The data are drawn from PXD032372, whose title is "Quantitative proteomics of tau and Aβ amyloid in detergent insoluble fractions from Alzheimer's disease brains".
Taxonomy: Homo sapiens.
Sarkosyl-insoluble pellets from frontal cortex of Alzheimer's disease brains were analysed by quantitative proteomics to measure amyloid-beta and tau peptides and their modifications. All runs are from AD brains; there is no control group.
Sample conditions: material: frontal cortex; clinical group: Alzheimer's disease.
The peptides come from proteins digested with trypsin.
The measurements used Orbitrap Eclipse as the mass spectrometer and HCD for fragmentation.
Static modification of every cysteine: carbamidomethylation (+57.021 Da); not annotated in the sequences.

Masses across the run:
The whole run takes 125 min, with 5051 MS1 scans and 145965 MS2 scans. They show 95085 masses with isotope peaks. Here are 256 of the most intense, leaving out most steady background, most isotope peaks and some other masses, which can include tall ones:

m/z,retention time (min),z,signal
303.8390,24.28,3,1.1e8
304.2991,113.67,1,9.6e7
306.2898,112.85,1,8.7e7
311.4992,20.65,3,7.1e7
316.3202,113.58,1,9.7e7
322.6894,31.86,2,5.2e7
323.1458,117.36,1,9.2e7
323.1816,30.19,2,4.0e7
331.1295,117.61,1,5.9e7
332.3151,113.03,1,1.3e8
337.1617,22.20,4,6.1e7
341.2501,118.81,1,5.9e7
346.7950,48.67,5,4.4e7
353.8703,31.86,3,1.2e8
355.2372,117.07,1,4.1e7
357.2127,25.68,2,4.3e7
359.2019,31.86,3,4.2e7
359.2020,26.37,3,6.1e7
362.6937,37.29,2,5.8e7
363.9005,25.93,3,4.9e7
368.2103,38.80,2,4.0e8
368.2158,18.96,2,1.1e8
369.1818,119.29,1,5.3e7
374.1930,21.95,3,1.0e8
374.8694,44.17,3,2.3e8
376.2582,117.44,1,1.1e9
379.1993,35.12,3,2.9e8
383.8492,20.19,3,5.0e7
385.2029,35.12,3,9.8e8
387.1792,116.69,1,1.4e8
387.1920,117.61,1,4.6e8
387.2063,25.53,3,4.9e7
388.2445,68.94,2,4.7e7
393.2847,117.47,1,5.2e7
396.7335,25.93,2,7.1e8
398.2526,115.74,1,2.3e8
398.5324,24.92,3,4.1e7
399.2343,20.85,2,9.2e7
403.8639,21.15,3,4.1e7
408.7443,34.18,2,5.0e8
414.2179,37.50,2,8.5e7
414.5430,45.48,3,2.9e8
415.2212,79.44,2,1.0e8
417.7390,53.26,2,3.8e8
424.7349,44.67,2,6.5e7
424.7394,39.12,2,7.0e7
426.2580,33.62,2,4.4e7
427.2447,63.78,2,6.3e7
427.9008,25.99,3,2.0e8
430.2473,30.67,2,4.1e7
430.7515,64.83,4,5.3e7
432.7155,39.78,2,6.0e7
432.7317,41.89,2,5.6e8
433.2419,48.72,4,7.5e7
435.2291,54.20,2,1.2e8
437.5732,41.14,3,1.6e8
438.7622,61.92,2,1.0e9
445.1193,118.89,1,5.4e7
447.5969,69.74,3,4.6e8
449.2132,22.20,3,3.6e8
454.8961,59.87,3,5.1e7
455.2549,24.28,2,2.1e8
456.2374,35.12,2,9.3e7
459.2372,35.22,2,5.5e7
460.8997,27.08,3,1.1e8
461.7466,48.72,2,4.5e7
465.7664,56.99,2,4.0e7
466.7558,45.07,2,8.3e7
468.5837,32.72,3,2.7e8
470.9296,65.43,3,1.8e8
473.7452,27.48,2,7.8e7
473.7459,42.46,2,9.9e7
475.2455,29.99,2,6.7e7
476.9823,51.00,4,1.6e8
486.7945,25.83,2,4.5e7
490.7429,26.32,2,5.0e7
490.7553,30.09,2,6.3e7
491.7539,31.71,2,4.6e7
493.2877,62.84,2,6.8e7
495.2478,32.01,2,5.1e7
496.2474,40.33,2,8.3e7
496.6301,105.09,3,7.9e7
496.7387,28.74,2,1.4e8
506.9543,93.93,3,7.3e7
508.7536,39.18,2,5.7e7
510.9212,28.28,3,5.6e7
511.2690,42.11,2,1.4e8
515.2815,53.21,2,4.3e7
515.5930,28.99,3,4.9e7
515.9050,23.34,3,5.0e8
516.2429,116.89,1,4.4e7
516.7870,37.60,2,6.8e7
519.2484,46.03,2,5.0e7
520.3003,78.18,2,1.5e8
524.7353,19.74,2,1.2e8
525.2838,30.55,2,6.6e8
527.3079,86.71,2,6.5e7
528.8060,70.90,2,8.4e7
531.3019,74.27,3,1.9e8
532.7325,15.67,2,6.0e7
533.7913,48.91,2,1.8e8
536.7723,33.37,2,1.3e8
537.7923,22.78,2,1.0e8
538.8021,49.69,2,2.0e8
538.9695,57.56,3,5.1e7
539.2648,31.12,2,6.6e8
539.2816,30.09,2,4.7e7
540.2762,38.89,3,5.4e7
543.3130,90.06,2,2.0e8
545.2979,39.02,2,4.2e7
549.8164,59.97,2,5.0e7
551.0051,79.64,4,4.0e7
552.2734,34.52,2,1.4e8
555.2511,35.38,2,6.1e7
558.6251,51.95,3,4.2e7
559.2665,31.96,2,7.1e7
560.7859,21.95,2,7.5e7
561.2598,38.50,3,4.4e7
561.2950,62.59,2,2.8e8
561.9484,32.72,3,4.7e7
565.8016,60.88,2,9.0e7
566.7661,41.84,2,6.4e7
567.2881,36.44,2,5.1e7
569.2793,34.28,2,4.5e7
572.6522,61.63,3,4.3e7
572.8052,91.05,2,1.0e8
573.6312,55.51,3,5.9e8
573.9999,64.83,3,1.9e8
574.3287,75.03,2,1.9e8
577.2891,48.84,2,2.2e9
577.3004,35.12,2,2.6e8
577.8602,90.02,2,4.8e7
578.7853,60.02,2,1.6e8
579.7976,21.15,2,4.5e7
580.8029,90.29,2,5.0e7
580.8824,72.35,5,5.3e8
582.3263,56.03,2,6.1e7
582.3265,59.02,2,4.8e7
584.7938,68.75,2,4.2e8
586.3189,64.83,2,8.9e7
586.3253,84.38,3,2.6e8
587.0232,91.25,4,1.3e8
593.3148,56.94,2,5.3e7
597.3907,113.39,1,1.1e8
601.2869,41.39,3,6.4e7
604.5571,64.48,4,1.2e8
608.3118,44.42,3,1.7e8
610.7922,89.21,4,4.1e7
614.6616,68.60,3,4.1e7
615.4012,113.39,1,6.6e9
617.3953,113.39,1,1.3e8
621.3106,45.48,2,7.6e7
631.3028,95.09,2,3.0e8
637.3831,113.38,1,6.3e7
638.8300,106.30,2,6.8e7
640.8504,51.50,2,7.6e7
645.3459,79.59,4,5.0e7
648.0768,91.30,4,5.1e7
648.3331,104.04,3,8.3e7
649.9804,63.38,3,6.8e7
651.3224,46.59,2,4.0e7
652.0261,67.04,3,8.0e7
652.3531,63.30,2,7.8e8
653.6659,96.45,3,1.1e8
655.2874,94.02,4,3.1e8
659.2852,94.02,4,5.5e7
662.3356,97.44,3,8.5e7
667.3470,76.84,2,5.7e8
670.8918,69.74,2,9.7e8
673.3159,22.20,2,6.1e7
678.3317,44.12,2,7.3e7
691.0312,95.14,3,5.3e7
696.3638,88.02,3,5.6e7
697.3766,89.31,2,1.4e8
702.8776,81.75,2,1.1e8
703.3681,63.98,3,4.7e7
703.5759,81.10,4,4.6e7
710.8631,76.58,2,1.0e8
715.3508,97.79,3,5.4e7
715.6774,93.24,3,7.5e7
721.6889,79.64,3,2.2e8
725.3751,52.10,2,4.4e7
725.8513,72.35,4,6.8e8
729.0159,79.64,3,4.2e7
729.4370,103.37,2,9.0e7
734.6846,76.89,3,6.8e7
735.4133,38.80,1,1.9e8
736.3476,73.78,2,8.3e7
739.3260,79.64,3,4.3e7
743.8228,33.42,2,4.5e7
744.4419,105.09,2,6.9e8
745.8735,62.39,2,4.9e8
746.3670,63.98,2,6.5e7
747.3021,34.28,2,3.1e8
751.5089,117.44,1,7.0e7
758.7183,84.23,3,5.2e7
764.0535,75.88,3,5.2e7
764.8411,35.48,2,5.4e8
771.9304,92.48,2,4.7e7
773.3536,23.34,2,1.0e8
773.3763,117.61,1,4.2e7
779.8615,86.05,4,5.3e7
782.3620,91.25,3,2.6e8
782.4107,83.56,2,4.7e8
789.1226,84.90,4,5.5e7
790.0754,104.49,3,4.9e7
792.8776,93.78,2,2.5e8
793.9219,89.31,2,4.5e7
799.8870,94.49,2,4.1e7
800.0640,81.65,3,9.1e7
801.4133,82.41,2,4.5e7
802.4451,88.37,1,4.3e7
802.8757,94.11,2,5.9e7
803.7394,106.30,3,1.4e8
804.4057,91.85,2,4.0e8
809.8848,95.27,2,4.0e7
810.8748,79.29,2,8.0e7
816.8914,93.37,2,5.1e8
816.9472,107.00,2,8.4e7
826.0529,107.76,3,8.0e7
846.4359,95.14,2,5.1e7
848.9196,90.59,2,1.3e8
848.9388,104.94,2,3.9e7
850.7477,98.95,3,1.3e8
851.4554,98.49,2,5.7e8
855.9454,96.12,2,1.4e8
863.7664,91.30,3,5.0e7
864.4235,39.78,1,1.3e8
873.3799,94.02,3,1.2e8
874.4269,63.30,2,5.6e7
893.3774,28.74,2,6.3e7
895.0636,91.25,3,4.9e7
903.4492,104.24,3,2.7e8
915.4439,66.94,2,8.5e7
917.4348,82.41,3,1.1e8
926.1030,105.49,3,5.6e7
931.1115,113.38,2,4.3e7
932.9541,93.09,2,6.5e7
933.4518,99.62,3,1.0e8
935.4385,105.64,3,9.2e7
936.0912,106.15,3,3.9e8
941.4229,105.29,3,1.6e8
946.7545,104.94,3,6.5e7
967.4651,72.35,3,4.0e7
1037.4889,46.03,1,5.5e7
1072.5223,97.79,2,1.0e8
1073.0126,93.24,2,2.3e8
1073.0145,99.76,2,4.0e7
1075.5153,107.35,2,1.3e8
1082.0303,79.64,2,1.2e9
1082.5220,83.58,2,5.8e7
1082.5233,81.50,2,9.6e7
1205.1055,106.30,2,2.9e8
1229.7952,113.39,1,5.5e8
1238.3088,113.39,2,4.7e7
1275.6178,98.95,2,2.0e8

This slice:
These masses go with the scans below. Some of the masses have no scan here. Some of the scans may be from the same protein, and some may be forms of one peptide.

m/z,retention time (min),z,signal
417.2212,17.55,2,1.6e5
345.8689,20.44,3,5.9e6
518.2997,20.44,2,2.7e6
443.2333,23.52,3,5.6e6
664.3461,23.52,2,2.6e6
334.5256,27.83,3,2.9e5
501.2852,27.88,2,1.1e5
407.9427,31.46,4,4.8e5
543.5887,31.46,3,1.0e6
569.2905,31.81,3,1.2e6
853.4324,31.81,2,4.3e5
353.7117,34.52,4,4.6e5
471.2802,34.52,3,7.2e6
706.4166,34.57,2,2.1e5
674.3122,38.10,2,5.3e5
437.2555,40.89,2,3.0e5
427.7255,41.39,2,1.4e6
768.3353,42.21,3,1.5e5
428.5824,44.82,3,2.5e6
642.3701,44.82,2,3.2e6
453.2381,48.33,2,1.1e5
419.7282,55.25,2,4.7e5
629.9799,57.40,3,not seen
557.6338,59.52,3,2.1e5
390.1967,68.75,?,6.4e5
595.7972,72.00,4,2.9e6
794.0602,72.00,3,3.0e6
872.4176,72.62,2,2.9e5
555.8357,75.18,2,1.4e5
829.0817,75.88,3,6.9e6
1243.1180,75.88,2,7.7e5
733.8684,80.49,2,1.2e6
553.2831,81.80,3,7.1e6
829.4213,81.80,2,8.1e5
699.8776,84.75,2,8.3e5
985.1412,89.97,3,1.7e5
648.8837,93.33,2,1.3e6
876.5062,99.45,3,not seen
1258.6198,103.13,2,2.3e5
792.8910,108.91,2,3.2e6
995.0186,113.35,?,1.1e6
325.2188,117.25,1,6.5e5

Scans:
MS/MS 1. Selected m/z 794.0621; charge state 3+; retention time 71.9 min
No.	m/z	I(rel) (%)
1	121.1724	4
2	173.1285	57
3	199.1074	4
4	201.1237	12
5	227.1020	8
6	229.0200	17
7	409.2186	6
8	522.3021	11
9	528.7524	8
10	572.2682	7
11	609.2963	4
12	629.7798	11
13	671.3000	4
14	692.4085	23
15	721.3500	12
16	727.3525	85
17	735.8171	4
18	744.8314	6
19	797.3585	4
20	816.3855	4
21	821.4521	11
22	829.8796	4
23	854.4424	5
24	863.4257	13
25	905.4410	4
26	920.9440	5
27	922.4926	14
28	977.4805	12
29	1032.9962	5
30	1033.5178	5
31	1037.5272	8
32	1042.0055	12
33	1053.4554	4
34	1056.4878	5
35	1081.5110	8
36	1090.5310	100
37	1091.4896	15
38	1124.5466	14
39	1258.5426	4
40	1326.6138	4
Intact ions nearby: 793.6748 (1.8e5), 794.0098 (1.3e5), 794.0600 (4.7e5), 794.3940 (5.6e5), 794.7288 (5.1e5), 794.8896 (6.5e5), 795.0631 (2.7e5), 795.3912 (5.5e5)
Hits:
* SLPELDRDKSDSDTEGLLFSR, 0.99
Peak labels: {"173.1285": "a2", "199.1074": "int PE-CO", "201.1237": "b2", "227.1020": "int PE", "409.2186": "y3", "522.3021": "y4", "692.4085": "y6", "727.3525": "y19(3+)", "821.4521": "y7", "863.4257": "y15(2+)", "920.9440": "y16(2+)", "922.4926": "y8", "977.4805": "y17(2+)", "1032.9962": "y18-H2O(2+)", "1037.5272": "y9", "1042.0055": "y18(2+)", "1081.5110": "y19-H2O(2+)", "1090.5310": "y19(2+)", "1124.5466": "y10", "1326.6138": "y12"}

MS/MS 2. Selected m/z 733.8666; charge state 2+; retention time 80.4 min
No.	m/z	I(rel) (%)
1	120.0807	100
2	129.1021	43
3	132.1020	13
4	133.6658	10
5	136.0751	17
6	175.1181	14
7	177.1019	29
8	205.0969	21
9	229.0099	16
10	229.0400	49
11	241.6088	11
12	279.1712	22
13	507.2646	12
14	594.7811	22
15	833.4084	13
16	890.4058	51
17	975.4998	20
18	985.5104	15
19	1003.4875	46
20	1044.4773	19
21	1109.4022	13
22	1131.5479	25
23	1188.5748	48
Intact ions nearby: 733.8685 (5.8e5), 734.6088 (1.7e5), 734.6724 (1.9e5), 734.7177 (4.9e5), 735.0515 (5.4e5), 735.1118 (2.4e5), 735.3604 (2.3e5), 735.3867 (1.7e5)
Hits:
* KLSDQCTGLQGFL, 0.90
Peak labels: {"120.0807": "imm. F", "132.1020": "y1", "177.1019": "int GF-CO", "205.0969": "int GF", "279.1712": "y2", "594.7811": "b11(2+)", "890.4058": "b8", "975.4998": "a9", "1003.4875": "b9", "1131.5479": "b10", "1188.5748": "b11"}

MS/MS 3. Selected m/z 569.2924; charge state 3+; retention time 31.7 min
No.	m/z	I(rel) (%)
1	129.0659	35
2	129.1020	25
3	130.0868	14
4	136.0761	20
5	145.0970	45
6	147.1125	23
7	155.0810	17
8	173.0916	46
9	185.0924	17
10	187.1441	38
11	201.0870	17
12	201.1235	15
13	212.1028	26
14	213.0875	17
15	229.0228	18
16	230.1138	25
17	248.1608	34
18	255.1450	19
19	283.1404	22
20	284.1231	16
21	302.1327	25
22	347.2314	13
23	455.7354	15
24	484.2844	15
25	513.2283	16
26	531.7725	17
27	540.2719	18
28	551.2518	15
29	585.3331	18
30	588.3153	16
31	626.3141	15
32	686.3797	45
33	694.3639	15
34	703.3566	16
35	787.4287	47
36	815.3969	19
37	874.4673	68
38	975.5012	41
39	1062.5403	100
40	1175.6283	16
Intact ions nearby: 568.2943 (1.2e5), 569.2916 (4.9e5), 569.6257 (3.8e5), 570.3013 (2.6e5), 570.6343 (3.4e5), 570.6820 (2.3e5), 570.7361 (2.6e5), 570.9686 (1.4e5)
Hits:
* GATAETLSTSTTTHVTK, 0.99
Peak labels: {"129.0659": "b2", "129.1020": "y1-H2O", "130.0868": "y1-NH3", "145.0970": "int AT-CO", "147.1125": "y1", "155.0810": "int AT-H2O", "173.0916": "int AT", "201.0870": "int AE", "201.1235": "int LS", "212.1028": "b3-H2O", "230.1138": "b3", "248.1608": "y2", "283.1404": "b4-H2O", "284.1231": "int TAE-H2O", "302.1327": "int TAE", "347.2314": "y3", "484.2844": "y4", "513.2283": "b6-H2O", "531.7725": "y10(2+)", "585.3331": "y5", "588.3153": "y11(2+)", "626.3141": "b7-H2O", "686.3797": "y6", "694.3639": "y13-H2O(2+)", "703.3566": "y13(2+)", "787.4287": "y7", "874.4673": "y8", "975.5012": "y9", "1062.5403": "y10", "1175.6283": "y11"}

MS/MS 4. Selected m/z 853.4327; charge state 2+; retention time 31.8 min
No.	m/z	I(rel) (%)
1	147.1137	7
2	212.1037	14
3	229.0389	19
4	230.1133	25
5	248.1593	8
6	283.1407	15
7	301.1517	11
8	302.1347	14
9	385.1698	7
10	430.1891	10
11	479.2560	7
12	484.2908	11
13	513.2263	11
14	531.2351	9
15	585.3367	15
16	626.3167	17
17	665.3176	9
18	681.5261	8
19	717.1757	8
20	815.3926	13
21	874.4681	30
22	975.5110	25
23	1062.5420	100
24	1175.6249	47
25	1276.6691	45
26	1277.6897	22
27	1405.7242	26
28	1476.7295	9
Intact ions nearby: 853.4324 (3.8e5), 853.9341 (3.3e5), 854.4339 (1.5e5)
The same neutral mass as scan 3, in a different charge state and at about the same time. The peaks in common include that scan's y1, y2, y4, y5, y8, y9, y10 and y11.
Hits:
* GATAETLSTSTTTHVTK, 0.99
Peak labels: {"147.1137": "y1", "212.1037": "b3-H2O", "230.1133": "b3", "248.1593": "y2", "283.1407": "b4-H2O", "301.1517": "b4", "302.1347": "int TAE", "430.1891": "b5", "479.2560": "y9-H2O(2+)", "484.2908": "y4", "513.2263": "b6-H2O", "531.2351": "b6", "585.3367": "y5", "626.3167": "b7-H2O", "874.4681": "y8", "975.5110": "y9", "1062.5420": "y10", "1175.6249": "y11", "1276.6691": "y12", "1405.7242": "y13", "1476.7295": "y14"}

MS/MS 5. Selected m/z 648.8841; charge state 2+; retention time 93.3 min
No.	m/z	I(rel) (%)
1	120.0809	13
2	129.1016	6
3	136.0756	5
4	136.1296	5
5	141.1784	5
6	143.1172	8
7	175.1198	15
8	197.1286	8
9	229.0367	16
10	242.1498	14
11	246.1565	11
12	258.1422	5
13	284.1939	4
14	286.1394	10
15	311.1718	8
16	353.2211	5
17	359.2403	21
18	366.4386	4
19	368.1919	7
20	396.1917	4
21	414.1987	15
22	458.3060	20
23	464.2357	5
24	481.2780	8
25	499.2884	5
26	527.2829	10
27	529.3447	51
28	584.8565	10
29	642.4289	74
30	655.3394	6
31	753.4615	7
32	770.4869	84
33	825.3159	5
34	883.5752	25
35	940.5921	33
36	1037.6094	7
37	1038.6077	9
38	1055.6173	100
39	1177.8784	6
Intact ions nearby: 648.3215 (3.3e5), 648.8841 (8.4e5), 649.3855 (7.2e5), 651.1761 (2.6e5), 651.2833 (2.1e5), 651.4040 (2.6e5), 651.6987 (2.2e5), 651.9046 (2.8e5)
Hits:
* AGLN[Deamidated]GLQLAVLAR, 0.99
Peak labels: {"175.1198": "y1", "242.1498": "b3", "246.1565": "y2", "286.1394": "int GLN[Deamidated]", "359.2403": "y3", "396.1917": "b5-H2O", "414.1987": "b5", "458.3060": "y4", "499.2884": "a6", "527.2829": "b6", "529.3447": "y5", "584.8565": "y11(2+)", "642.4289": "y6", "655.3394": "b7", "753.4615": "y7-NH3", "770.4869": "y7", "883.5752": "y8", "940.5921": "y9", "1055.6173": "y10"}

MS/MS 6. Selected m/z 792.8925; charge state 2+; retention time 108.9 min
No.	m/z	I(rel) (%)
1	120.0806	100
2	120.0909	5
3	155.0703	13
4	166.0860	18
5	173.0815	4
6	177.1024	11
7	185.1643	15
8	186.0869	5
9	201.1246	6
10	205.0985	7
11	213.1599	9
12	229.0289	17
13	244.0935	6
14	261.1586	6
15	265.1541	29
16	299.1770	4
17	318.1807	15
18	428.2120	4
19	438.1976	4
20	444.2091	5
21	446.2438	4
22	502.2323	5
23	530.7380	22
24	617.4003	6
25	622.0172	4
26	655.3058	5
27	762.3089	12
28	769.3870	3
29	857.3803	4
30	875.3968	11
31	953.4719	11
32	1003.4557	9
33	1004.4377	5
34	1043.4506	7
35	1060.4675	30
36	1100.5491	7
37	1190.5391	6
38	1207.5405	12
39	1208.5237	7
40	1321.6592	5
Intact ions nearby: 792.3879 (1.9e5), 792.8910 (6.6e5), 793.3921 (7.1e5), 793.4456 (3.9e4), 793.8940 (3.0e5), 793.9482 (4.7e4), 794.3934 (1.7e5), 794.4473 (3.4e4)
Hits:
* LSDQCTGLQGFLVF, 0.99
Peak labels: {"120.0806": "imm. F", "166.0860": "y1", "177.1024": "int GF-CO", "185.1643": "int LV-CO", "186.0869": "int QG", "201.1246": "b2", "205.0985": "int GF", "213.1599": "int LV", "244.0935": "int DQ", "261.1586": "int FL", "265.1541": "y2", "318.1807": "int GFL", "444.2091": "b4", "762.3089": "b7", "857.3803": "b8-H2O", "875.3968": "b8", "1003.4557": "b9", "1043.4506": "b10-NH3", "1060.4675": "b10", "1207.5405": "b11"}

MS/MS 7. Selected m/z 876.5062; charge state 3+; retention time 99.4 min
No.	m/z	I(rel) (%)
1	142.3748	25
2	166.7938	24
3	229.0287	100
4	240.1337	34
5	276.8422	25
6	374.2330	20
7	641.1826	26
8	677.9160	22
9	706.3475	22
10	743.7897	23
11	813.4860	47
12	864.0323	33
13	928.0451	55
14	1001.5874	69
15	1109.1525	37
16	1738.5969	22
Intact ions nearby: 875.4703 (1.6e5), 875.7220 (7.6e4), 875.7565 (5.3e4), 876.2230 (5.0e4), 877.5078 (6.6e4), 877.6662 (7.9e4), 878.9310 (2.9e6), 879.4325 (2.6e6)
Hits:
* TAPAATLFQTSALPPALLRPAPGPIR, 0.60
Peak labels: {"240.1337": "int APA", "677.9160": "y13(2+)", "813.4860": "y16(2+)", "864.0323": "y17(2+)", "928.0451": "y18(2+)", "1001.5874": "y19(2+)"}

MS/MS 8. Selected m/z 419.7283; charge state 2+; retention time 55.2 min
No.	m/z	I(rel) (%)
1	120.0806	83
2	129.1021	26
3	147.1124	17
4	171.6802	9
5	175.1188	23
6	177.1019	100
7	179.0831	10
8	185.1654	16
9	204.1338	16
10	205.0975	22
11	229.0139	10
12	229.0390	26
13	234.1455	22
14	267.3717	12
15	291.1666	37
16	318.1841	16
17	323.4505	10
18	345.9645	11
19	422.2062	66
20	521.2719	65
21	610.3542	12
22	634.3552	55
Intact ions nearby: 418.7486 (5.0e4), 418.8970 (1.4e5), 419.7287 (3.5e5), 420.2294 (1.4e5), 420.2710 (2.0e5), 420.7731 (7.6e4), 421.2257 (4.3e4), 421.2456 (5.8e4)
Hits:
* GFLVMGSK, 0.99
Peak labels: {"120.0806": "imm. F", "129.1021": "y1-H2O", "147.1124": "y1", "177.1019": "a2", "205.0975": "b2", "234.1455": "y2", "291.1666": "y3", "318.1841": "b3", "422.2062": "y4", "521.2719": "y5", "634.3552": "y6"}

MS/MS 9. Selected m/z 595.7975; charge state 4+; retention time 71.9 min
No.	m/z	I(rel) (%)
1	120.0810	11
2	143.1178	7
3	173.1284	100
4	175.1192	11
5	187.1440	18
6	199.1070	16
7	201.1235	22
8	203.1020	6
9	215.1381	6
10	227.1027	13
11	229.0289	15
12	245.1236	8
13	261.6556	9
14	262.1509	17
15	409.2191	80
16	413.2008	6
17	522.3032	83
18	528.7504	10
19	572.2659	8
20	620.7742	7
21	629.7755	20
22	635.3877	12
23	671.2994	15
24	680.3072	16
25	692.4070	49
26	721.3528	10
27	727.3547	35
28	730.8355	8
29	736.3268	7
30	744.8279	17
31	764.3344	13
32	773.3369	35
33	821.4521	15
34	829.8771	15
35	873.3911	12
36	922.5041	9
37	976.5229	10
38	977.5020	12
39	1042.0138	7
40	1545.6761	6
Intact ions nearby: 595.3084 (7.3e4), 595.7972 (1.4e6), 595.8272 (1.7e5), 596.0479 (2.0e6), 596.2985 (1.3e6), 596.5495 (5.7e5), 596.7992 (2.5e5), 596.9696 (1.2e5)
Same neutral mass as scan 1, at another charge and at about the same time. Shared peaks include that scan's b2, y3, y4, y6, y7, y8 and y19(3+).
Hits:
* SLPELDRDKSDSDTEGLLFSR, 0.99
Peak labels: {"120.0810": "imm. F", "173.1284": "a2", "175.1192": "y1", "199.1070": "int PE-CO", "201.1235": "b2", "227.1027": "int PE", "245.1236": "y2-NH3", "261.6556": "y4(2+)", "262.1509": "y2", "409.2191": "y3", "522.3032": "y4", "635.3877": "y5", "692.4070": "y6", "727.3547": "y19(3+)", "821.4521": "y7", "873.3911": "b16(2+)", "922.5041": "y8"}

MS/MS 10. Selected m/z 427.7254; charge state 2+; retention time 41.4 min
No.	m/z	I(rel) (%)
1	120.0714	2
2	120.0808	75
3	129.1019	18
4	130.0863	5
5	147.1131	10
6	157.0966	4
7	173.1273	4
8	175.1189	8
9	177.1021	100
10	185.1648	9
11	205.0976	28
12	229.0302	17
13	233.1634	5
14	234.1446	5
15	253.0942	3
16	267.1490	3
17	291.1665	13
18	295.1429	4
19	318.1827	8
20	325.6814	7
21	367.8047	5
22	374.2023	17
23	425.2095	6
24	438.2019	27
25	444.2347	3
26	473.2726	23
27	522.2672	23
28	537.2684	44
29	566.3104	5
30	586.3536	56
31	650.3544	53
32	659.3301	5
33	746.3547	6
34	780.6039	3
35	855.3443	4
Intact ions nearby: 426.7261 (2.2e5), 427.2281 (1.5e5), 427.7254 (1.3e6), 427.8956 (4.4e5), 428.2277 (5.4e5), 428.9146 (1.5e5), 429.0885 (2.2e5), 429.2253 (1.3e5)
Against scan 8, the neutral mass is about 15.99 Da heavier. Recurring here: that scan's b2, b3, y1, y2 and y3. Moved by the same mass: scan 8's y4 to 438.2019, y5 to 537.2684, y6 to 650.3544.
Hits:
* GFLVM[Oxidation]GSK, 0.99
Peak labels: {"120.0808": "imm. F", "129.1019": "y1-H2O", "130.0863": "y1-NH3", "147.1131": "y1", "177.1021": "a2", "205.0976": "b2", "234.1446": "y2", "291.1665": "y3", "318.1827": "b3", "325.6814": "y6(2+)", "374.2023": "y4-CH4SO", "438.2019": "y4", "473.2726": "y5-CH4SO", "537.2684": "y5", "586.3536": "y6-CH4SO", "650.3544": "y6"}

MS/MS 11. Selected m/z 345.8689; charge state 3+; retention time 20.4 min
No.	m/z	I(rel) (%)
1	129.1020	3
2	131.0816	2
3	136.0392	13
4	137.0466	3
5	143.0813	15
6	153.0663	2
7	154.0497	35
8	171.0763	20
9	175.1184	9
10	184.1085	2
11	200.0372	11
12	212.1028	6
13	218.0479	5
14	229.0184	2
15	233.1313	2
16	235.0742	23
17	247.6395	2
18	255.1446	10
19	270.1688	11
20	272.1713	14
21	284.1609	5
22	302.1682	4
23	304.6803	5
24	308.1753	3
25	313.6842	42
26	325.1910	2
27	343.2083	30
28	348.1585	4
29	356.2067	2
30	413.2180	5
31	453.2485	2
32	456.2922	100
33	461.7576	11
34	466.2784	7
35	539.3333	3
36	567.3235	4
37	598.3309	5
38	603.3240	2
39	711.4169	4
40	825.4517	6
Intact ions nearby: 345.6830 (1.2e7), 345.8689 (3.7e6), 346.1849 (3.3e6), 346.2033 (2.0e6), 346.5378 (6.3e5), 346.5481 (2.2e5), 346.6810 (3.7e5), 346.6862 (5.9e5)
Hits:
* LPNLGKHEK, 0.90
Peak labels: {"129.1020": "y1-H2O", "308.1753": "y8(3+)", "325.1910": "b3", "356.2067": "y6(2+)", "413.2180": "y3", "453.2485": "y8-NH3(2+)", "461.7576": "y8(2+)", "598.3309": "y5", "711.4169": "y6", "825.4517": "y7"}

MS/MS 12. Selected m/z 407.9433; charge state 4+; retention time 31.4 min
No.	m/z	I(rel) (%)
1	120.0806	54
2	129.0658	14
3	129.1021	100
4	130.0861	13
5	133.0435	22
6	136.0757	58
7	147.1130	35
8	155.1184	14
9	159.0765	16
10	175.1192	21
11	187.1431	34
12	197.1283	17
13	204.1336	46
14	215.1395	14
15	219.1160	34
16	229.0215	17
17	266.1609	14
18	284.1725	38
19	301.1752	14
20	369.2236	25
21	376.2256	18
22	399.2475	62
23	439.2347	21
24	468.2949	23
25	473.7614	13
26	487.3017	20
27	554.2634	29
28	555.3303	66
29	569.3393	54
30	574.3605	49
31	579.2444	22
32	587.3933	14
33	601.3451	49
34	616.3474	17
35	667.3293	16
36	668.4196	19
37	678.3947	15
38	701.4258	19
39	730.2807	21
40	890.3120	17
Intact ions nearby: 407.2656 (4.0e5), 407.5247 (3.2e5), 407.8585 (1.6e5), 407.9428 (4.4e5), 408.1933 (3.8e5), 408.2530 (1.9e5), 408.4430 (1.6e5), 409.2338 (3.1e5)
Hits:
* AGEEHYNCISALHK, 0.90
Peak labels: {"129.0658": "b2", "129.1021": "y1-H2O", "130.0861": "y1-NH3", "133.0435": "imm. C(cam)", "136.0757": "imm. Y", "147.1130": "y1", "266.1609": "y2-H2O", "284.1725": "y2", "468.2949": "y4", "555.3303": "y5", "668.4196": "y6"}

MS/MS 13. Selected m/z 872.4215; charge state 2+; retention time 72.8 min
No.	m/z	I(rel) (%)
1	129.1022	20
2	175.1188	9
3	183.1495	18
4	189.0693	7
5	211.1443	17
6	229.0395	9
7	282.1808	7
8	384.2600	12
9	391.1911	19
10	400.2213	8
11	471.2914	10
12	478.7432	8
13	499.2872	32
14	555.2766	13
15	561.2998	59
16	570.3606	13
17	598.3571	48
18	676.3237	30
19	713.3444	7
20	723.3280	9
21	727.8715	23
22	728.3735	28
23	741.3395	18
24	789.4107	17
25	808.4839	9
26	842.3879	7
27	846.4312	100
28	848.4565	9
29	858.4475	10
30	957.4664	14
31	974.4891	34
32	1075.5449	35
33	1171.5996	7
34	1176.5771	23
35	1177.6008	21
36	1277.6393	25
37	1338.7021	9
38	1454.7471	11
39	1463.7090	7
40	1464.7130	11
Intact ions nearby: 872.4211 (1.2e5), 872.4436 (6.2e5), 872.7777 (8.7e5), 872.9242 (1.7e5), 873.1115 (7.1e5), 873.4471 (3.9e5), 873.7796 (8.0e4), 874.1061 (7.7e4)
Hits:
* GMTPGEAEIHFLENAK, 0.90
Peak labels: {"129.1022": "y1-H2O", "189.0693": "b2", "727.8715": "y13(2+)", "728.3735": "y13(2+) M+1", "858.4475": "y7", "1171.5996": "y10", "1454.7471": "y13"}
Likely interfering peptide: VDKGVVPLAGTDGETTTQGLDGLSER, charge 3, m/z 872.45; its peaks: y1 175.1188, y3 391.1911, b4 400.2213, b5 499.2872, y5 561.2998, b6 598.3571, y6 676.3237, y7 789.4107, y8 846.4312, y9 974.4891, y10 1075.5449, y12 1277.6393

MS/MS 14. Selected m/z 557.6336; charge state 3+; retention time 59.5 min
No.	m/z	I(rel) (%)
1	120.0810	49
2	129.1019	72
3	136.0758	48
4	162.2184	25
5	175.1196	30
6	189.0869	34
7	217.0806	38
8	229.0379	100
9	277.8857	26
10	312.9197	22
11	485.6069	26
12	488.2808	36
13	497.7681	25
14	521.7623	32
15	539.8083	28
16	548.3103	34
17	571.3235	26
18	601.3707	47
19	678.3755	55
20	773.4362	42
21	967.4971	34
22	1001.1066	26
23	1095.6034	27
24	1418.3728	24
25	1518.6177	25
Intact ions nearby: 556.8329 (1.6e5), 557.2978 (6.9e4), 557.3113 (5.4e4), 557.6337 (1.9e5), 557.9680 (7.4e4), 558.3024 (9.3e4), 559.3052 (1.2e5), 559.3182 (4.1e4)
Hits:
* DTVFLKDNHLAIER, 0.99
Peak labels: {"120.0810": "imm. F", "175.1196": "y1", "189.0869": "a2", "217.0806": "b2", "485.6069": "y12(3+)", "488.2808": "y4", "601.3707": "y5", "678.3755": "y11(2+)", "967.4971": "y8", "1095.6034": "y9"}

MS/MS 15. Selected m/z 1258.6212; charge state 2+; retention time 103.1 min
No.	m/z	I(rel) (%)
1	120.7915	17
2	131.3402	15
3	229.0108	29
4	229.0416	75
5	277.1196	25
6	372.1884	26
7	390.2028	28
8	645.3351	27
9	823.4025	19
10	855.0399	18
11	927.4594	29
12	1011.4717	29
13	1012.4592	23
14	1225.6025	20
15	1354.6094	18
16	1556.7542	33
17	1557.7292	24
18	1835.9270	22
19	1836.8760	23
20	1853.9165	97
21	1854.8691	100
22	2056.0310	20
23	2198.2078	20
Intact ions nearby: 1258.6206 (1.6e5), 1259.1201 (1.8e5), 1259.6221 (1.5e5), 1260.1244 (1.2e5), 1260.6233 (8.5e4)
Hits:
* EFIATTPSITTETISTTMEN[Deamidated]SLK, 0.80
Peak labels: {"277.1196": "b2", "372.1884": "b3-H2O", "390.2028": "b3", "645.3351": "b6-H2O", "927.4594": "y17(2+)", "1011.4717": "y9", "1225.6025": "y11", "1556.7542": "y14", "1836.8760": "y17-NH3", "1853.9165": "y17", "2056.0310": "y19"}

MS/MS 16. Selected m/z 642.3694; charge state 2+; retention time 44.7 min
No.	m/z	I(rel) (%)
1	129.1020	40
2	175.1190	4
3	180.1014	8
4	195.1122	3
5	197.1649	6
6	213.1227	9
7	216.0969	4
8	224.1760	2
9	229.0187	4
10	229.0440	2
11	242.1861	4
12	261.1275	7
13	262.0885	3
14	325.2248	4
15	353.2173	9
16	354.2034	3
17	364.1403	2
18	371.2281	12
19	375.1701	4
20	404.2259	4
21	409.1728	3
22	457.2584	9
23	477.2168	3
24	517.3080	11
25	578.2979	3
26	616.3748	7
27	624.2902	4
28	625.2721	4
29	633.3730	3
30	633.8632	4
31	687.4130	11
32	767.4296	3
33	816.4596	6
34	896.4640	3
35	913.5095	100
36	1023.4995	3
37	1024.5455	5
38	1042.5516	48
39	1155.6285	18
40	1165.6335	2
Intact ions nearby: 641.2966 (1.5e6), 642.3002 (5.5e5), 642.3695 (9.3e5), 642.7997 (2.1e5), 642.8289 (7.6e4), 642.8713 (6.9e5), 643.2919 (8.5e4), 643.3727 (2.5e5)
Hits:
* KIEPEAVLQTR, 0.99
Peak labels: {"175.1190": "y1", "224.1760": "b2-H2O", "242.1861": "b2", "353.2173": "b3-H2O", "354.2034": "b3-NH3", "371.2281": "b3", "404.2259": "y3", "457.2584": "y8(2+)", "517.3080": "y4", "616.3748": "y5", "687.4130": "y6", "767.4296": "b7", "816.4596": "y7", "913.5095": "y8", "1024.5455": "y9-H2O", "1042.5516": "y9", "1155.6285": "y10"}

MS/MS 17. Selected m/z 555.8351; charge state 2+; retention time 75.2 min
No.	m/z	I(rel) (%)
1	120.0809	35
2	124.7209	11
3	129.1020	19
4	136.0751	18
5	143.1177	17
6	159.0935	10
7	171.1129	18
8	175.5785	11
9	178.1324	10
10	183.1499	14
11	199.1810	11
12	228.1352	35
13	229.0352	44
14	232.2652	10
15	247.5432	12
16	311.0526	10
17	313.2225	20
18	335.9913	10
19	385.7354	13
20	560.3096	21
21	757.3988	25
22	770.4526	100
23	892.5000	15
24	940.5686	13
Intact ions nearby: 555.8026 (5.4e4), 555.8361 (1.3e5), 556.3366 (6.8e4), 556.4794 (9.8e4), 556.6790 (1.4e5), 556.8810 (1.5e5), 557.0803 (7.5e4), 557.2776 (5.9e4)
Hits:
* AVGLPLGLSAGR, 0.90
Peak labels: {"143.1177": "a2", "171.1129": "b2", "228.1352": "b3", "385.7354": "y8(2+)", "560.3096": "y6", "770.4526": "y8", "940.5686": "y10"}

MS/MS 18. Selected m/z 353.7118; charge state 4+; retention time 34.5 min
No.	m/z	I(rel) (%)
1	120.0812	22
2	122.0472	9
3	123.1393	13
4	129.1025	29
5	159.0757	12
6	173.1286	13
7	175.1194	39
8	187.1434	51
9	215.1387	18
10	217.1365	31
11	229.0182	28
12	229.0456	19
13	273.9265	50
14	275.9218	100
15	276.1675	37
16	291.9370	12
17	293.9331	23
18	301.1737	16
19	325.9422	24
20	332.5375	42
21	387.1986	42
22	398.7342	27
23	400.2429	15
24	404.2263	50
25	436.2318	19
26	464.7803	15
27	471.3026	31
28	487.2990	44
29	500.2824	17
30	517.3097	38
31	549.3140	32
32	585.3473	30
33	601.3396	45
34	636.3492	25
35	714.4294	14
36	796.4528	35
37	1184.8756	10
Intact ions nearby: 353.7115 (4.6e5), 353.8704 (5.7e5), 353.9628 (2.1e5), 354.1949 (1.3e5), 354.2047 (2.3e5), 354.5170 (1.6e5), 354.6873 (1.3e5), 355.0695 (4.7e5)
Against scan 16, this peptide measures about 128.09 Da heavier. Shared peaks include scan 16's y1, y3 and y4.
Hits:
* KKIEPEAVLQTR, 0.99
Peak labels: {"129.1025": "b2(2+)", "175.1194": "y1", "276.1675": "y2", "387.1986": "y3-NH3", "398.7342": "b7(2+)", "404.2263": "y3", "500.2824": "y4-NH3", "517.3097": "y4", "796.4528": "b7"}

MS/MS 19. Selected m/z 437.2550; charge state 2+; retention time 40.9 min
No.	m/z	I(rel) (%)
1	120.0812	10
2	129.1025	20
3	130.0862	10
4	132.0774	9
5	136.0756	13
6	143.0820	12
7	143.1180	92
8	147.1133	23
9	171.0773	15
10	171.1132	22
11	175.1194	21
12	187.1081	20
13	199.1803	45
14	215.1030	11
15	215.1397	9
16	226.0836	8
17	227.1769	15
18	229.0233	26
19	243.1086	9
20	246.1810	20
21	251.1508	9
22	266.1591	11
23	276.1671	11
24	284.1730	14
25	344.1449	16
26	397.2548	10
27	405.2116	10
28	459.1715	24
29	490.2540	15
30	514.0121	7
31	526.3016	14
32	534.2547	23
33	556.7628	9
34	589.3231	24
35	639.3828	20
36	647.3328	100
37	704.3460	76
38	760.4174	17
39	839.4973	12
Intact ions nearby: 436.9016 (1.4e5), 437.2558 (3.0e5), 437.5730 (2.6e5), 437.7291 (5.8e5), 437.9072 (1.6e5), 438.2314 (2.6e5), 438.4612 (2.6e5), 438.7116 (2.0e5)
Hits:
* LIIEETR, 0.95
Peak labels: {"175.1194": "y1", "199.1803": "a2", "227.1769": "b2", "276.1671": "y2", "405.2116": "y3", "534.2547": "y4", "647.3328": "y5", "760.4174": "y6"}

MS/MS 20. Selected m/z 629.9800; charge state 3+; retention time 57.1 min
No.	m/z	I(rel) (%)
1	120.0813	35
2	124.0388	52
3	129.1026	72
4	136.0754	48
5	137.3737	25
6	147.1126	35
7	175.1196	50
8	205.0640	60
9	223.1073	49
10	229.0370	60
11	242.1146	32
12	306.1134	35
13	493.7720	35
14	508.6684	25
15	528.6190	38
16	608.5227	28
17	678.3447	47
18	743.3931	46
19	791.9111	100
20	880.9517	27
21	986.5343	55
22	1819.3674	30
Hits:
* GM[Oxidation]TPGEAEIHFLENAKK, 0.90
Peak labels: {"120.0813": "imm. F", "129.1026": "y1-H2O", "147.1126": "y1", "205.0640": "b2", "242.1146": "b3-CH4SO", "306.1134": "b3", "493.7720": "y8(2+)", "743.3931": "y13(2+)", "791.9111": "y14(2+)", "986.5343": "y8"}

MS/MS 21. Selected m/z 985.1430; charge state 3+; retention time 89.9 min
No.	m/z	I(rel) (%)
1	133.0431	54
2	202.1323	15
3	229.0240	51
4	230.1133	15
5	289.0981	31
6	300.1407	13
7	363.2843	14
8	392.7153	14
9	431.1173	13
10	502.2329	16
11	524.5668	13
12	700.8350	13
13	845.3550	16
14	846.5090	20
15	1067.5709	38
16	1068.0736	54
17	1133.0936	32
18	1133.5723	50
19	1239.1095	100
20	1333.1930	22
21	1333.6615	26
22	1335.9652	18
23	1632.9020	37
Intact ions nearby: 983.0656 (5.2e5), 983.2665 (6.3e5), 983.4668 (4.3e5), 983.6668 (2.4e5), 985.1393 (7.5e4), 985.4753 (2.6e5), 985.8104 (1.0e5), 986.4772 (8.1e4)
Hits:
* GACSTPDMPQFEPVKTETMTVSSLAIR, 0.60
Peak labels: {"133.0431": "imm. C(cam)", "289.0981": "b3", "502.2329": "int PQFE", "846.5090": "y8", "1067.5709": "y19(2+)", "1068.0736": "y19(2+) M+1", "1133.0936": "y20(2+)", "1632.9020": "y15"}

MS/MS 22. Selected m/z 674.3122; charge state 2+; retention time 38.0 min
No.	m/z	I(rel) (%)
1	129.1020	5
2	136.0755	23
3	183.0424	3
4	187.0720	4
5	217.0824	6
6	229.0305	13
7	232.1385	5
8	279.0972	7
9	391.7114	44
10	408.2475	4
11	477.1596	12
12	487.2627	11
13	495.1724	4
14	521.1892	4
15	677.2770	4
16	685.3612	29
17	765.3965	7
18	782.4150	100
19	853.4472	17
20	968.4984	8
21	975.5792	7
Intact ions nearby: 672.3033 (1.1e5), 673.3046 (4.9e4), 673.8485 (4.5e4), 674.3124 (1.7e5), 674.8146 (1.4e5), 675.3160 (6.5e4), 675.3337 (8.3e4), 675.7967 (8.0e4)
Hits:
* ESYDAPPTPSGAR, 0.99
Peak labels: {"136.0755": "imm. Y", "187.0720": "int DA", "217.0824": "b2", "279.0972": "int YD", "391.7114": "y8(2+)", "477.1596": "b4-H2O", "487.2627": "y5", "495.1724": "b4", "685.3612": "y7", "765.3965": "y8-NH3", "782.4150": "y8", "853.4472": "y9"}

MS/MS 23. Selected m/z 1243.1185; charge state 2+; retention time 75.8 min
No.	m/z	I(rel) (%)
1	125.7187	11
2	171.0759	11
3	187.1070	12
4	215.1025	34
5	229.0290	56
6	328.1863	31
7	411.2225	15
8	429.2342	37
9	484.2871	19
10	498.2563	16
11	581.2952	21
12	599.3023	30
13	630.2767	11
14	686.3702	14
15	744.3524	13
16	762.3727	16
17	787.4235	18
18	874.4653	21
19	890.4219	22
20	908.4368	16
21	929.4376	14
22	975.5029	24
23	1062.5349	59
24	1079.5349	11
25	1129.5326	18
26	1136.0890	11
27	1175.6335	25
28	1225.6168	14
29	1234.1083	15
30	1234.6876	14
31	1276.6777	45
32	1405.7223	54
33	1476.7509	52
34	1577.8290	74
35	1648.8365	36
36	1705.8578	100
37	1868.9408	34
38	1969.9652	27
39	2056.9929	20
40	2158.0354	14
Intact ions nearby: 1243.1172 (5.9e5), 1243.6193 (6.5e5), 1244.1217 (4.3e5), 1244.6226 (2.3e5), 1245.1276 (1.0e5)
Compared with scan 3, the neutral mass is about 779.37 Da heavier. The peaks in common include scan 3's y4, y6, y7, y8, y9, y10 and y11. Moved by the same mass: that scan's b2 to 908.4368 (b9 here).
Hits:
* DVLTSTYGATAETLSTSTTTHVTK, 0.99
Peak labels: {"187.1070": "a2", "215.1025": "b2", "328.1863": "b3", "411.2225": "b4-H2O", "429.2342": "b4", "484.2871": "y4", "498.2563": "b5-H2O", "599.3023": "b6-H2O", "686.3702": "y6", "762.3727": "b7-H2O", "787.4235": "y7", "874.4653": "y8", "890.4219": "b9-H2O", "908.4368": "b9", "975.5029": "y9", "1062.5349": "y10", "1079.5349": "y21(2+)", "1136.0890": "y22(2+)", "1175.6335": "y11", "1234.1083": "parent-H2O(2+)", "1276.6777": "y12", "1405.7223": "y13", "1476.7509": "y14", "1577.8290": "y15", "1648.8365": "y16", "1705.8578": "y17", "1868.9408": "y18", "1969.9652": "y19", "2056.9929": "y20", "2158.0354": "y21"}

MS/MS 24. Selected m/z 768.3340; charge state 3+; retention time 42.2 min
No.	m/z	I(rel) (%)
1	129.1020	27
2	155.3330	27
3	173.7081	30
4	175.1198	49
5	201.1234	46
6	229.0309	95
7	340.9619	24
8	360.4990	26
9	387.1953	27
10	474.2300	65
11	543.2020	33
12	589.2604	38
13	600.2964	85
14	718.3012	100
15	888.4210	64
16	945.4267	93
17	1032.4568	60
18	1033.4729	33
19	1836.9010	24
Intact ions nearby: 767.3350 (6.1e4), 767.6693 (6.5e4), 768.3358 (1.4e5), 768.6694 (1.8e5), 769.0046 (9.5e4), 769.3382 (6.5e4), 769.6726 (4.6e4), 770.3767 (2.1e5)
Hits:
* DLN[Deamidated]KGAPSQDDESGGIEDSPDR, 0.90
Peak labels: {"175.1198": "y1", "201.1234": "a2", "387.1953": "y3", "474.2300": "y4", "543.2020": "int PSQDD", "589.2604": "y5", "600.2964": "b6", "718.3012": "y6", "888.4210": "y8", "945.4267": "y9", "1032.4568": "y10"}

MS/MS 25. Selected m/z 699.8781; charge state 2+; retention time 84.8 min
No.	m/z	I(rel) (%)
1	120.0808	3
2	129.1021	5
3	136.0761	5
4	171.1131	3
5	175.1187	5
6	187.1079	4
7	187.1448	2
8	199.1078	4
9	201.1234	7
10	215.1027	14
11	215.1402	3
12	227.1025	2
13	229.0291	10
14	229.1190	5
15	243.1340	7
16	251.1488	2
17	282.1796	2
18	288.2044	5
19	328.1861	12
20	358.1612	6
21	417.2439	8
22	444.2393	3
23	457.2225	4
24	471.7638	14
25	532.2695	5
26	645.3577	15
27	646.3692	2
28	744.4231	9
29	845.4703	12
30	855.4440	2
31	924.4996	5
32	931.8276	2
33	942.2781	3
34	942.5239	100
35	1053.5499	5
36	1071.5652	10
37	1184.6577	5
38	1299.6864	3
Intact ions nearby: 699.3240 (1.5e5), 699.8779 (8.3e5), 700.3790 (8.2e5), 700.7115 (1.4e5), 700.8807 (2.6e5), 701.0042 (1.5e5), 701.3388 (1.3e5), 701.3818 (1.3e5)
Hits:
* VDLEPTVIDEIR, 0.99
Peak labels: {"171.1131": "int PT-CO", "175.1187": "y1", "187.1079": "a2", "199.1078": "int PT", "201.1234": "int TV", "215.1027": "b2", "215.1402": "int LE-CO", "227.1025": "int EP", "229.1190": "int DL", "243.1340": "int LE", "288.2044": "y2", "328.1861": "b3", "358.1612": "int DLE", "417.2439": "y3", "457.2225": "b4", "471.7638": "y8(2+)", "532.2695": "y4", "645.3577": "y5", "744.4231": "y6", "845.4703": "y7", "924.4996": "y8-H2O", "942.5239": "y8", "1053.5499": "y9-H2O", "1071.5652": "y9", "1184.6577": "y10", "1299.6864": "y11"}

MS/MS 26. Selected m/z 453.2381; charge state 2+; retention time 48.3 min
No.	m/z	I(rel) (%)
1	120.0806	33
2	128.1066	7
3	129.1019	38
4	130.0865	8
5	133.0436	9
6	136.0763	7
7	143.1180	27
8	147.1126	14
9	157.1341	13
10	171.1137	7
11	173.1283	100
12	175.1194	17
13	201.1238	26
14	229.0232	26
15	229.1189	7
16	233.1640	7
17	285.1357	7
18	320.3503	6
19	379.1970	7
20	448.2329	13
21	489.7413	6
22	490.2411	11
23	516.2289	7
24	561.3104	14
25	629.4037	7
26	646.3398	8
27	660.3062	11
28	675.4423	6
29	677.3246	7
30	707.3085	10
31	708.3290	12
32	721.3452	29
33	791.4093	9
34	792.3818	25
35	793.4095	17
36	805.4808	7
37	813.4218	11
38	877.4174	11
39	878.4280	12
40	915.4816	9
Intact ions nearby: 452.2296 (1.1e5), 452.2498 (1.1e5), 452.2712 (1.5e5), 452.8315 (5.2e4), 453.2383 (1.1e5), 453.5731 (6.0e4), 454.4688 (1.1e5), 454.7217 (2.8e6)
Hits:
* LACLLCR, 0.90
Peak labels: {"133.0436": "imm. C(cam)", "157.1341": "a2", "175.1194": "y1", "448.2329": "y3", "561.3104": "y4", "721.3452": "y5", "792.3818": "y6"}

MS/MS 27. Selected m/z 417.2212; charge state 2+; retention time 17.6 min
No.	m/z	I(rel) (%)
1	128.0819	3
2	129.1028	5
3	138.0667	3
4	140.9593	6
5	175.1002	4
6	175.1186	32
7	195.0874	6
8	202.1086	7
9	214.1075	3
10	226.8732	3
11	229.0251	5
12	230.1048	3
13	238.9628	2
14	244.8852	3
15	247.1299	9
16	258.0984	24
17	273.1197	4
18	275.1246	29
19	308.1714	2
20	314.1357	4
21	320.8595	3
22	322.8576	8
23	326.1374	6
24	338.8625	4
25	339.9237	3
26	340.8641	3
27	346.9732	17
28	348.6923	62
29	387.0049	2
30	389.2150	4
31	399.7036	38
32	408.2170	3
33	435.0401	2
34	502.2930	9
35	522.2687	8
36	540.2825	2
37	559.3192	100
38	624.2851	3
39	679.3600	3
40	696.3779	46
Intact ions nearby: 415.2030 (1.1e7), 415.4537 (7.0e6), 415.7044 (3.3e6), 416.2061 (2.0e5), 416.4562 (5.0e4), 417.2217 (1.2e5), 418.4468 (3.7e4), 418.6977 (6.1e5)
Hits:
* HHGLVDR, 0.99
Peak labels: {"175.1186": "y1", "195.0874": "int HG", "247.1299": "a2", "273.1197": "y2-NH3", "275.1246": "b2", "308.1714": "int HGL", "314.1357": "b3-H2O", "348.6923": "y6(2+)", "389.2150": "y3", "408.2170": "parent-H2O(2+)", "502.2930": "y4", "559.3192": "y5", "696.3779": "y6"}

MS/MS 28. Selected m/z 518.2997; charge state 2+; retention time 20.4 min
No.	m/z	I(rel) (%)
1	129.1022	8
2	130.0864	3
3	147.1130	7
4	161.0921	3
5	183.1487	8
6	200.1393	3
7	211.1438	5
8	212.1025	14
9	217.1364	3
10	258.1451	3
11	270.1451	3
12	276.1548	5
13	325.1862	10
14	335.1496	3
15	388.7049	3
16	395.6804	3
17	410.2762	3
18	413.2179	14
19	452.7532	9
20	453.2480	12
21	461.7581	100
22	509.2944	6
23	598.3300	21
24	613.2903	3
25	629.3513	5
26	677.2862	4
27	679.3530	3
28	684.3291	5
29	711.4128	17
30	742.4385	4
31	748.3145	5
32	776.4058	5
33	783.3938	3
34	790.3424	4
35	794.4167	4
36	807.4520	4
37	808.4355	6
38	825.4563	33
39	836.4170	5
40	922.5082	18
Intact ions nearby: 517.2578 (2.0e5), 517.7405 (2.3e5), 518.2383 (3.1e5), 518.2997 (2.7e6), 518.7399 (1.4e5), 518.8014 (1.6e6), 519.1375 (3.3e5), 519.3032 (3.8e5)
The same neutral mass as scan 11, at another charge and at about the same time. Recurring here: scan 11's b3, y3, y5, y6, y7 and y8(2+).
Hits:
* LPNLGKHEK, 0.99
Peak labels: {"129.1022": "y1-H2O", "130.0864": "y1-NH3", "147.1130": "y1", "183.1487": "a2", "211.1438": "b2", "212.1025": "int PN", "258.1451": "y2-H2O", "276.1548": "y2", "325.1862": "b3", "413.2179": "y3", "452.7532": "y8-H2O(2+)", "453.2480": "y8-NH3(2+)", "461.7581": "y8(2+)", "509.2944": "parent-H2O(2+)", "598.3300": "y5", "711.4128": "y6", "742.4385": "b7-H2O", "807.4520": "y7-H2O", "808.4355": "y7-NH3", "825.4563": "y7", "922.5082": "y8"}

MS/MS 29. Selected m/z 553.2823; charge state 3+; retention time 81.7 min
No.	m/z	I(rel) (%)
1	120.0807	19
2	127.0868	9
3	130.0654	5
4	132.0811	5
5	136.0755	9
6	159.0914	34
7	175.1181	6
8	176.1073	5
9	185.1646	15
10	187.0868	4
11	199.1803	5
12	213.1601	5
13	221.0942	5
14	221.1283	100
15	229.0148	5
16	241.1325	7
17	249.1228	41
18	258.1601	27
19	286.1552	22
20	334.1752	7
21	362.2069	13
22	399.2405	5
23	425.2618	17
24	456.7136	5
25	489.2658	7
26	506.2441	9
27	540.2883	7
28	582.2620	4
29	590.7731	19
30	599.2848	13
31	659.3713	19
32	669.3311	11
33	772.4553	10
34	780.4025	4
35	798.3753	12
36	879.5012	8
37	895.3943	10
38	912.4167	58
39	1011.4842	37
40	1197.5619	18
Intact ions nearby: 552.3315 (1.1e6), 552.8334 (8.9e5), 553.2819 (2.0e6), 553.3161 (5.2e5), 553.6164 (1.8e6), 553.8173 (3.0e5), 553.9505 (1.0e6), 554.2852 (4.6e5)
Hits:
* TFLVWVNEEDHLR, 0.99
Peak labels: {"120.0807": "imm. F", "159.0914": "imm. W", "175.1181": "y1", "185.1646": "int LV-CO", "213.1601": "int LV", "221.1283": "a2", "249.1228": "b2", "258.1601": "int VW-CO", "286.1552": "int VW", "362.2069": "b3", "399.2405": "int LVW", "425.2618": "y3", "456.7136": "y7(2+)", "506.2441": "y8(2+)", "540.2883": "y4", "590.7731": "y9-NH3(2+)", "599.2848": "y9(2+)", "669.3311": "y5", "798.3753": "y6", "895.3943": "y7-NH3", "912.4167": "y7", "1011.4842": "y8", "1197.5619": "y9"}

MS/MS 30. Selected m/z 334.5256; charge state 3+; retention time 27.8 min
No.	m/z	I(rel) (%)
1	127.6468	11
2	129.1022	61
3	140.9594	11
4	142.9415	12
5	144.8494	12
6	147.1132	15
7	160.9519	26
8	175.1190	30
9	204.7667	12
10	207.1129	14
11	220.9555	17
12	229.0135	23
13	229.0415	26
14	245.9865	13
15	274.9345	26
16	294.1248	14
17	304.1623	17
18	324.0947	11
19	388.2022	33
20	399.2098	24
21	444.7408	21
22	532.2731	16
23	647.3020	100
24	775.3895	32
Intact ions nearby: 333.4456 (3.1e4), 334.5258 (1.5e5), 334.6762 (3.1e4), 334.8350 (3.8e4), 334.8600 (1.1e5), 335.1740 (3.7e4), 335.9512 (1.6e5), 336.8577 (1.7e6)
Hits:
* LIKDDIER, 0.99
Peak labels: {"175.1190": "y1", "304.1623": "y2", "388.2022": "y6(2+)", "444.7408": "y7(2+)", "532.2731": "y4", "647.3020": "y5", "775.3895": "y6"}

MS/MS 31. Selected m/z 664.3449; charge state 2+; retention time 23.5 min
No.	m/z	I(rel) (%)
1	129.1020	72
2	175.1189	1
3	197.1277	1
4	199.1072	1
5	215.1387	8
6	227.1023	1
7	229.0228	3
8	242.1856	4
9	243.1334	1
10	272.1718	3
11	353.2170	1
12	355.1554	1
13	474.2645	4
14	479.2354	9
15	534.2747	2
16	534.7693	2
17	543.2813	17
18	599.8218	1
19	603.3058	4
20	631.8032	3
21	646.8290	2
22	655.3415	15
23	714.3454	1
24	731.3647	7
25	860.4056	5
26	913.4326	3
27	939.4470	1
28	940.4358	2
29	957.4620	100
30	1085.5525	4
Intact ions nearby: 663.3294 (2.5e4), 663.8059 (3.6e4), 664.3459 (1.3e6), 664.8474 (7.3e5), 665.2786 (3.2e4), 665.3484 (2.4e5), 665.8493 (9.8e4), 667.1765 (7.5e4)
Hits:
* ELKPEQETTPR, 0.99
Peak labels: {"175.1189": "y1", "199.1072": "int TP", "215.1387": "a2", "227.1023": "int PE", "242.1856": "int LK", "243.1334": "b2", "272.1718": "y2", "353.2170": "b3-H2O", "474.2645": "y4", "479.2354": "y8(2+)", "534.2747": "y9-H2O(2+)", "534.7693": "y9-NH3(2+)", "543.2813": "y9(2+)", "599.8218": "y10(2+)", "603.3058": "y5", "655.3415": "parent-H2O(2+)", "714.3454": "y6-NH3", "731.3647": "y6", "860.4056": "y7", "939.4470": "y8-H2O", "940.4358": "y8-NH3", "957.4620": "y8", "1085.5525": "y9"}

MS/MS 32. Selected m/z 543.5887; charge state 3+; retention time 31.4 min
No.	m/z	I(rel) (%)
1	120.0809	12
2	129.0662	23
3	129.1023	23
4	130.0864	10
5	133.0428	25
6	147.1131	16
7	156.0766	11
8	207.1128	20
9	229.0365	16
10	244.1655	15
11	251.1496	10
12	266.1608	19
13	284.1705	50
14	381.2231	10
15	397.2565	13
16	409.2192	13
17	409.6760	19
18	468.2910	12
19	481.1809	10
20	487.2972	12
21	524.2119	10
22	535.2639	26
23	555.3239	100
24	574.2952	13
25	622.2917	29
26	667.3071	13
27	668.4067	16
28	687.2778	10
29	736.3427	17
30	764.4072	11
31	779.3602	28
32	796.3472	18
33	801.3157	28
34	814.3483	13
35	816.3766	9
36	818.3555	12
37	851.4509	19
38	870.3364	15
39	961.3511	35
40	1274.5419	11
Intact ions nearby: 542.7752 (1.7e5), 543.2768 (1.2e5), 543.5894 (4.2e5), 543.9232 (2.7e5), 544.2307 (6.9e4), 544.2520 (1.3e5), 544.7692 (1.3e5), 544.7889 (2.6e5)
The same neutral mass as scan 12, at another charge and at about the same time. The peaks in common include that scan's b2, y1, y2, y4, y5 and y6.
Hits:
* AGEEHYNCISALHK, 0.99
Peak labels: {"129.0662": "b2", "129.1023": "y1-H2O", "130.0864": "y1-NH3", "133.0428": "imm. C(cam)", "147.1131": "y1", "251.1496": "int LH", "266.1608": "y2-H2O", "284.1705": "y2", "397.2565": "y3", "409.2192": "int SALH", "468.2910": "y4", "481.1809": "b8(2+)", "524.2119": "b5", "555.3239": "y5", "668.4067": "y6", "687.2778": "b6", "779.3602": "y13(2+)", "801.3157": "b7", "961.3511": "b8"}

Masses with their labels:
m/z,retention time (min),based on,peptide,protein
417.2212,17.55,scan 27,HHGLVDR,CRTC1
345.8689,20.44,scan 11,LPNLGKHEK,CKB
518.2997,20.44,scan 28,LPNLGKHEK,CKB
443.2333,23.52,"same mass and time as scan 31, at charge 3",ELKPEQETTPR,EPB41L1
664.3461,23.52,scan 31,ELKPEQETTPR,EPB41L1
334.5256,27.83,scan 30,LIKDDIER,PDXDC1 (or a close relative)
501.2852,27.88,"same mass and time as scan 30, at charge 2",LIKDDIER,PDXDC1 (or a close relative)
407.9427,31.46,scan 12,AGEEHYNCISALHK,WRNIP1
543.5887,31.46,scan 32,AGEEHYNCISALHK,WRNIP1
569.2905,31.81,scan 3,GATAETLSTSTTTHVTK,EPB41L1
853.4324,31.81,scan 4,GATAETLSTSTTTHVTK,EPB41L1
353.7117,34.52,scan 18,KKIEPEAVLQTR,EPB41L1
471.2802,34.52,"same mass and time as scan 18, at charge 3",KKIEPEAVLQTR,EPB41L1
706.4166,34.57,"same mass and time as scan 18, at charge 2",KKIEPEAVLQTR,EPB41L1
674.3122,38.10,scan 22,ESYDAPPTPSGAR,WRNIP1
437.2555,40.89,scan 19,LIIEETR,ARHGEF6
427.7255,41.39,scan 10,GFLVM[Oxidation]GSK,EPB41L1
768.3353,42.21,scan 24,DLN[Deamidated]KGAPSQDDESGGIEDSPDR,EPB41L1
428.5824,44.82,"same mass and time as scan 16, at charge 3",KIEPEAVLQTR,EPB41L1
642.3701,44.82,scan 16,KIEPEAVLQTR,EPB41L1
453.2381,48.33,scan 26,LACLLCR,RBM10 (or a close relative)
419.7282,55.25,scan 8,GFLVMGSK,EPB41L1
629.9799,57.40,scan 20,GM[Oxidation]TPGEAEIHFLENAKK,EPB41L1
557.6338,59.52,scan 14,DTVFLKDNHLAIER,EPB41L1
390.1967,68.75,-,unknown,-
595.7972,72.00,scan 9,SLPELDRDKSDSDTEGLLFSR,EPB41L1
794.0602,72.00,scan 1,SLPELDRDKSDSDTEGLLFSR,EPB41L1
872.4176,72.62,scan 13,GMTPGEAEIHFLENAK,EPB41L1
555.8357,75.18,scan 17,AVGLPLGLSAGR,GPR162
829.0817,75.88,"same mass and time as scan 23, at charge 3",DVLTSTYGATAETLSTSTTTHVTK,EPB41L1
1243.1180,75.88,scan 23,DVLTSTYGATAETLSTSTTTHVTK,EPB41L1
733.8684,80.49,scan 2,KLSDQCTGLQGFL,TUBA4A
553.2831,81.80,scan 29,TFLVWVNEEDHLR,CKB
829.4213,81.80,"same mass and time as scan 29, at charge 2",TFLVWVNEEDHLR,CKB
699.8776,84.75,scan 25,VDLEPTVIDEIR,TUBA4A
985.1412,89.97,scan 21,GACSTPDMPQFEPVKTETMTVSSLAIR (uncertain),"EPB41L1, if the peptide is right"
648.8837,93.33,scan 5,AGLN[Deamidated]GLQLAVLAR,WRNIP1
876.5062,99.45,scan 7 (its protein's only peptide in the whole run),TAPAATLFQTSALPPALLRPAPGPIR (uncertain),"ZNF385D, if the peptide is right (rests on one peptide)"
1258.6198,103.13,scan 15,EFIATTPSITTETISTTMEN[Deamidated]SLK (uncertain),"EPB41L1, if the peptide is right"
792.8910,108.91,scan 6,LSDQCTGLQGFLVF,TUBA4A
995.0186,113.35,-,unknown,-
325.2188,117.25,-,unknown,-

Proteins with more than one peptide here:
- Scans 1, 3, 4, 8, 9, 10, 13, 14, 16, 18, 20, 23, 24 and 31: 11 peptides of Band 4.1-like protein 1 (EPB41L1, Q9H4G0). These scans cover residues 263-279, 385-392, 481-491, 590-603, 639-681, 709-720 and 790-813 of its 881 residues. Scans 15 and 21 may belong here too.
- Scans 2, 6 and 25: 3 peptides of Tubulin alpha-4A chain (TUBA4A, P68366). These scans cover residues 68-79 and 124-138 of its 448 residues.
- Scans 5, 12, 22 and 32: 3 peptides of ATPase WRNIP1 (WRNIP1, Q96S55). These scans cover residues 109-121, 442-454 and 495-508 of its 665 residues.
- Scans 11, 28 and 29: 2 peptides of Creatine kinase B-type (CKB, P12277). These scans cover residues 224-236 and 299-307 of its 381 residues.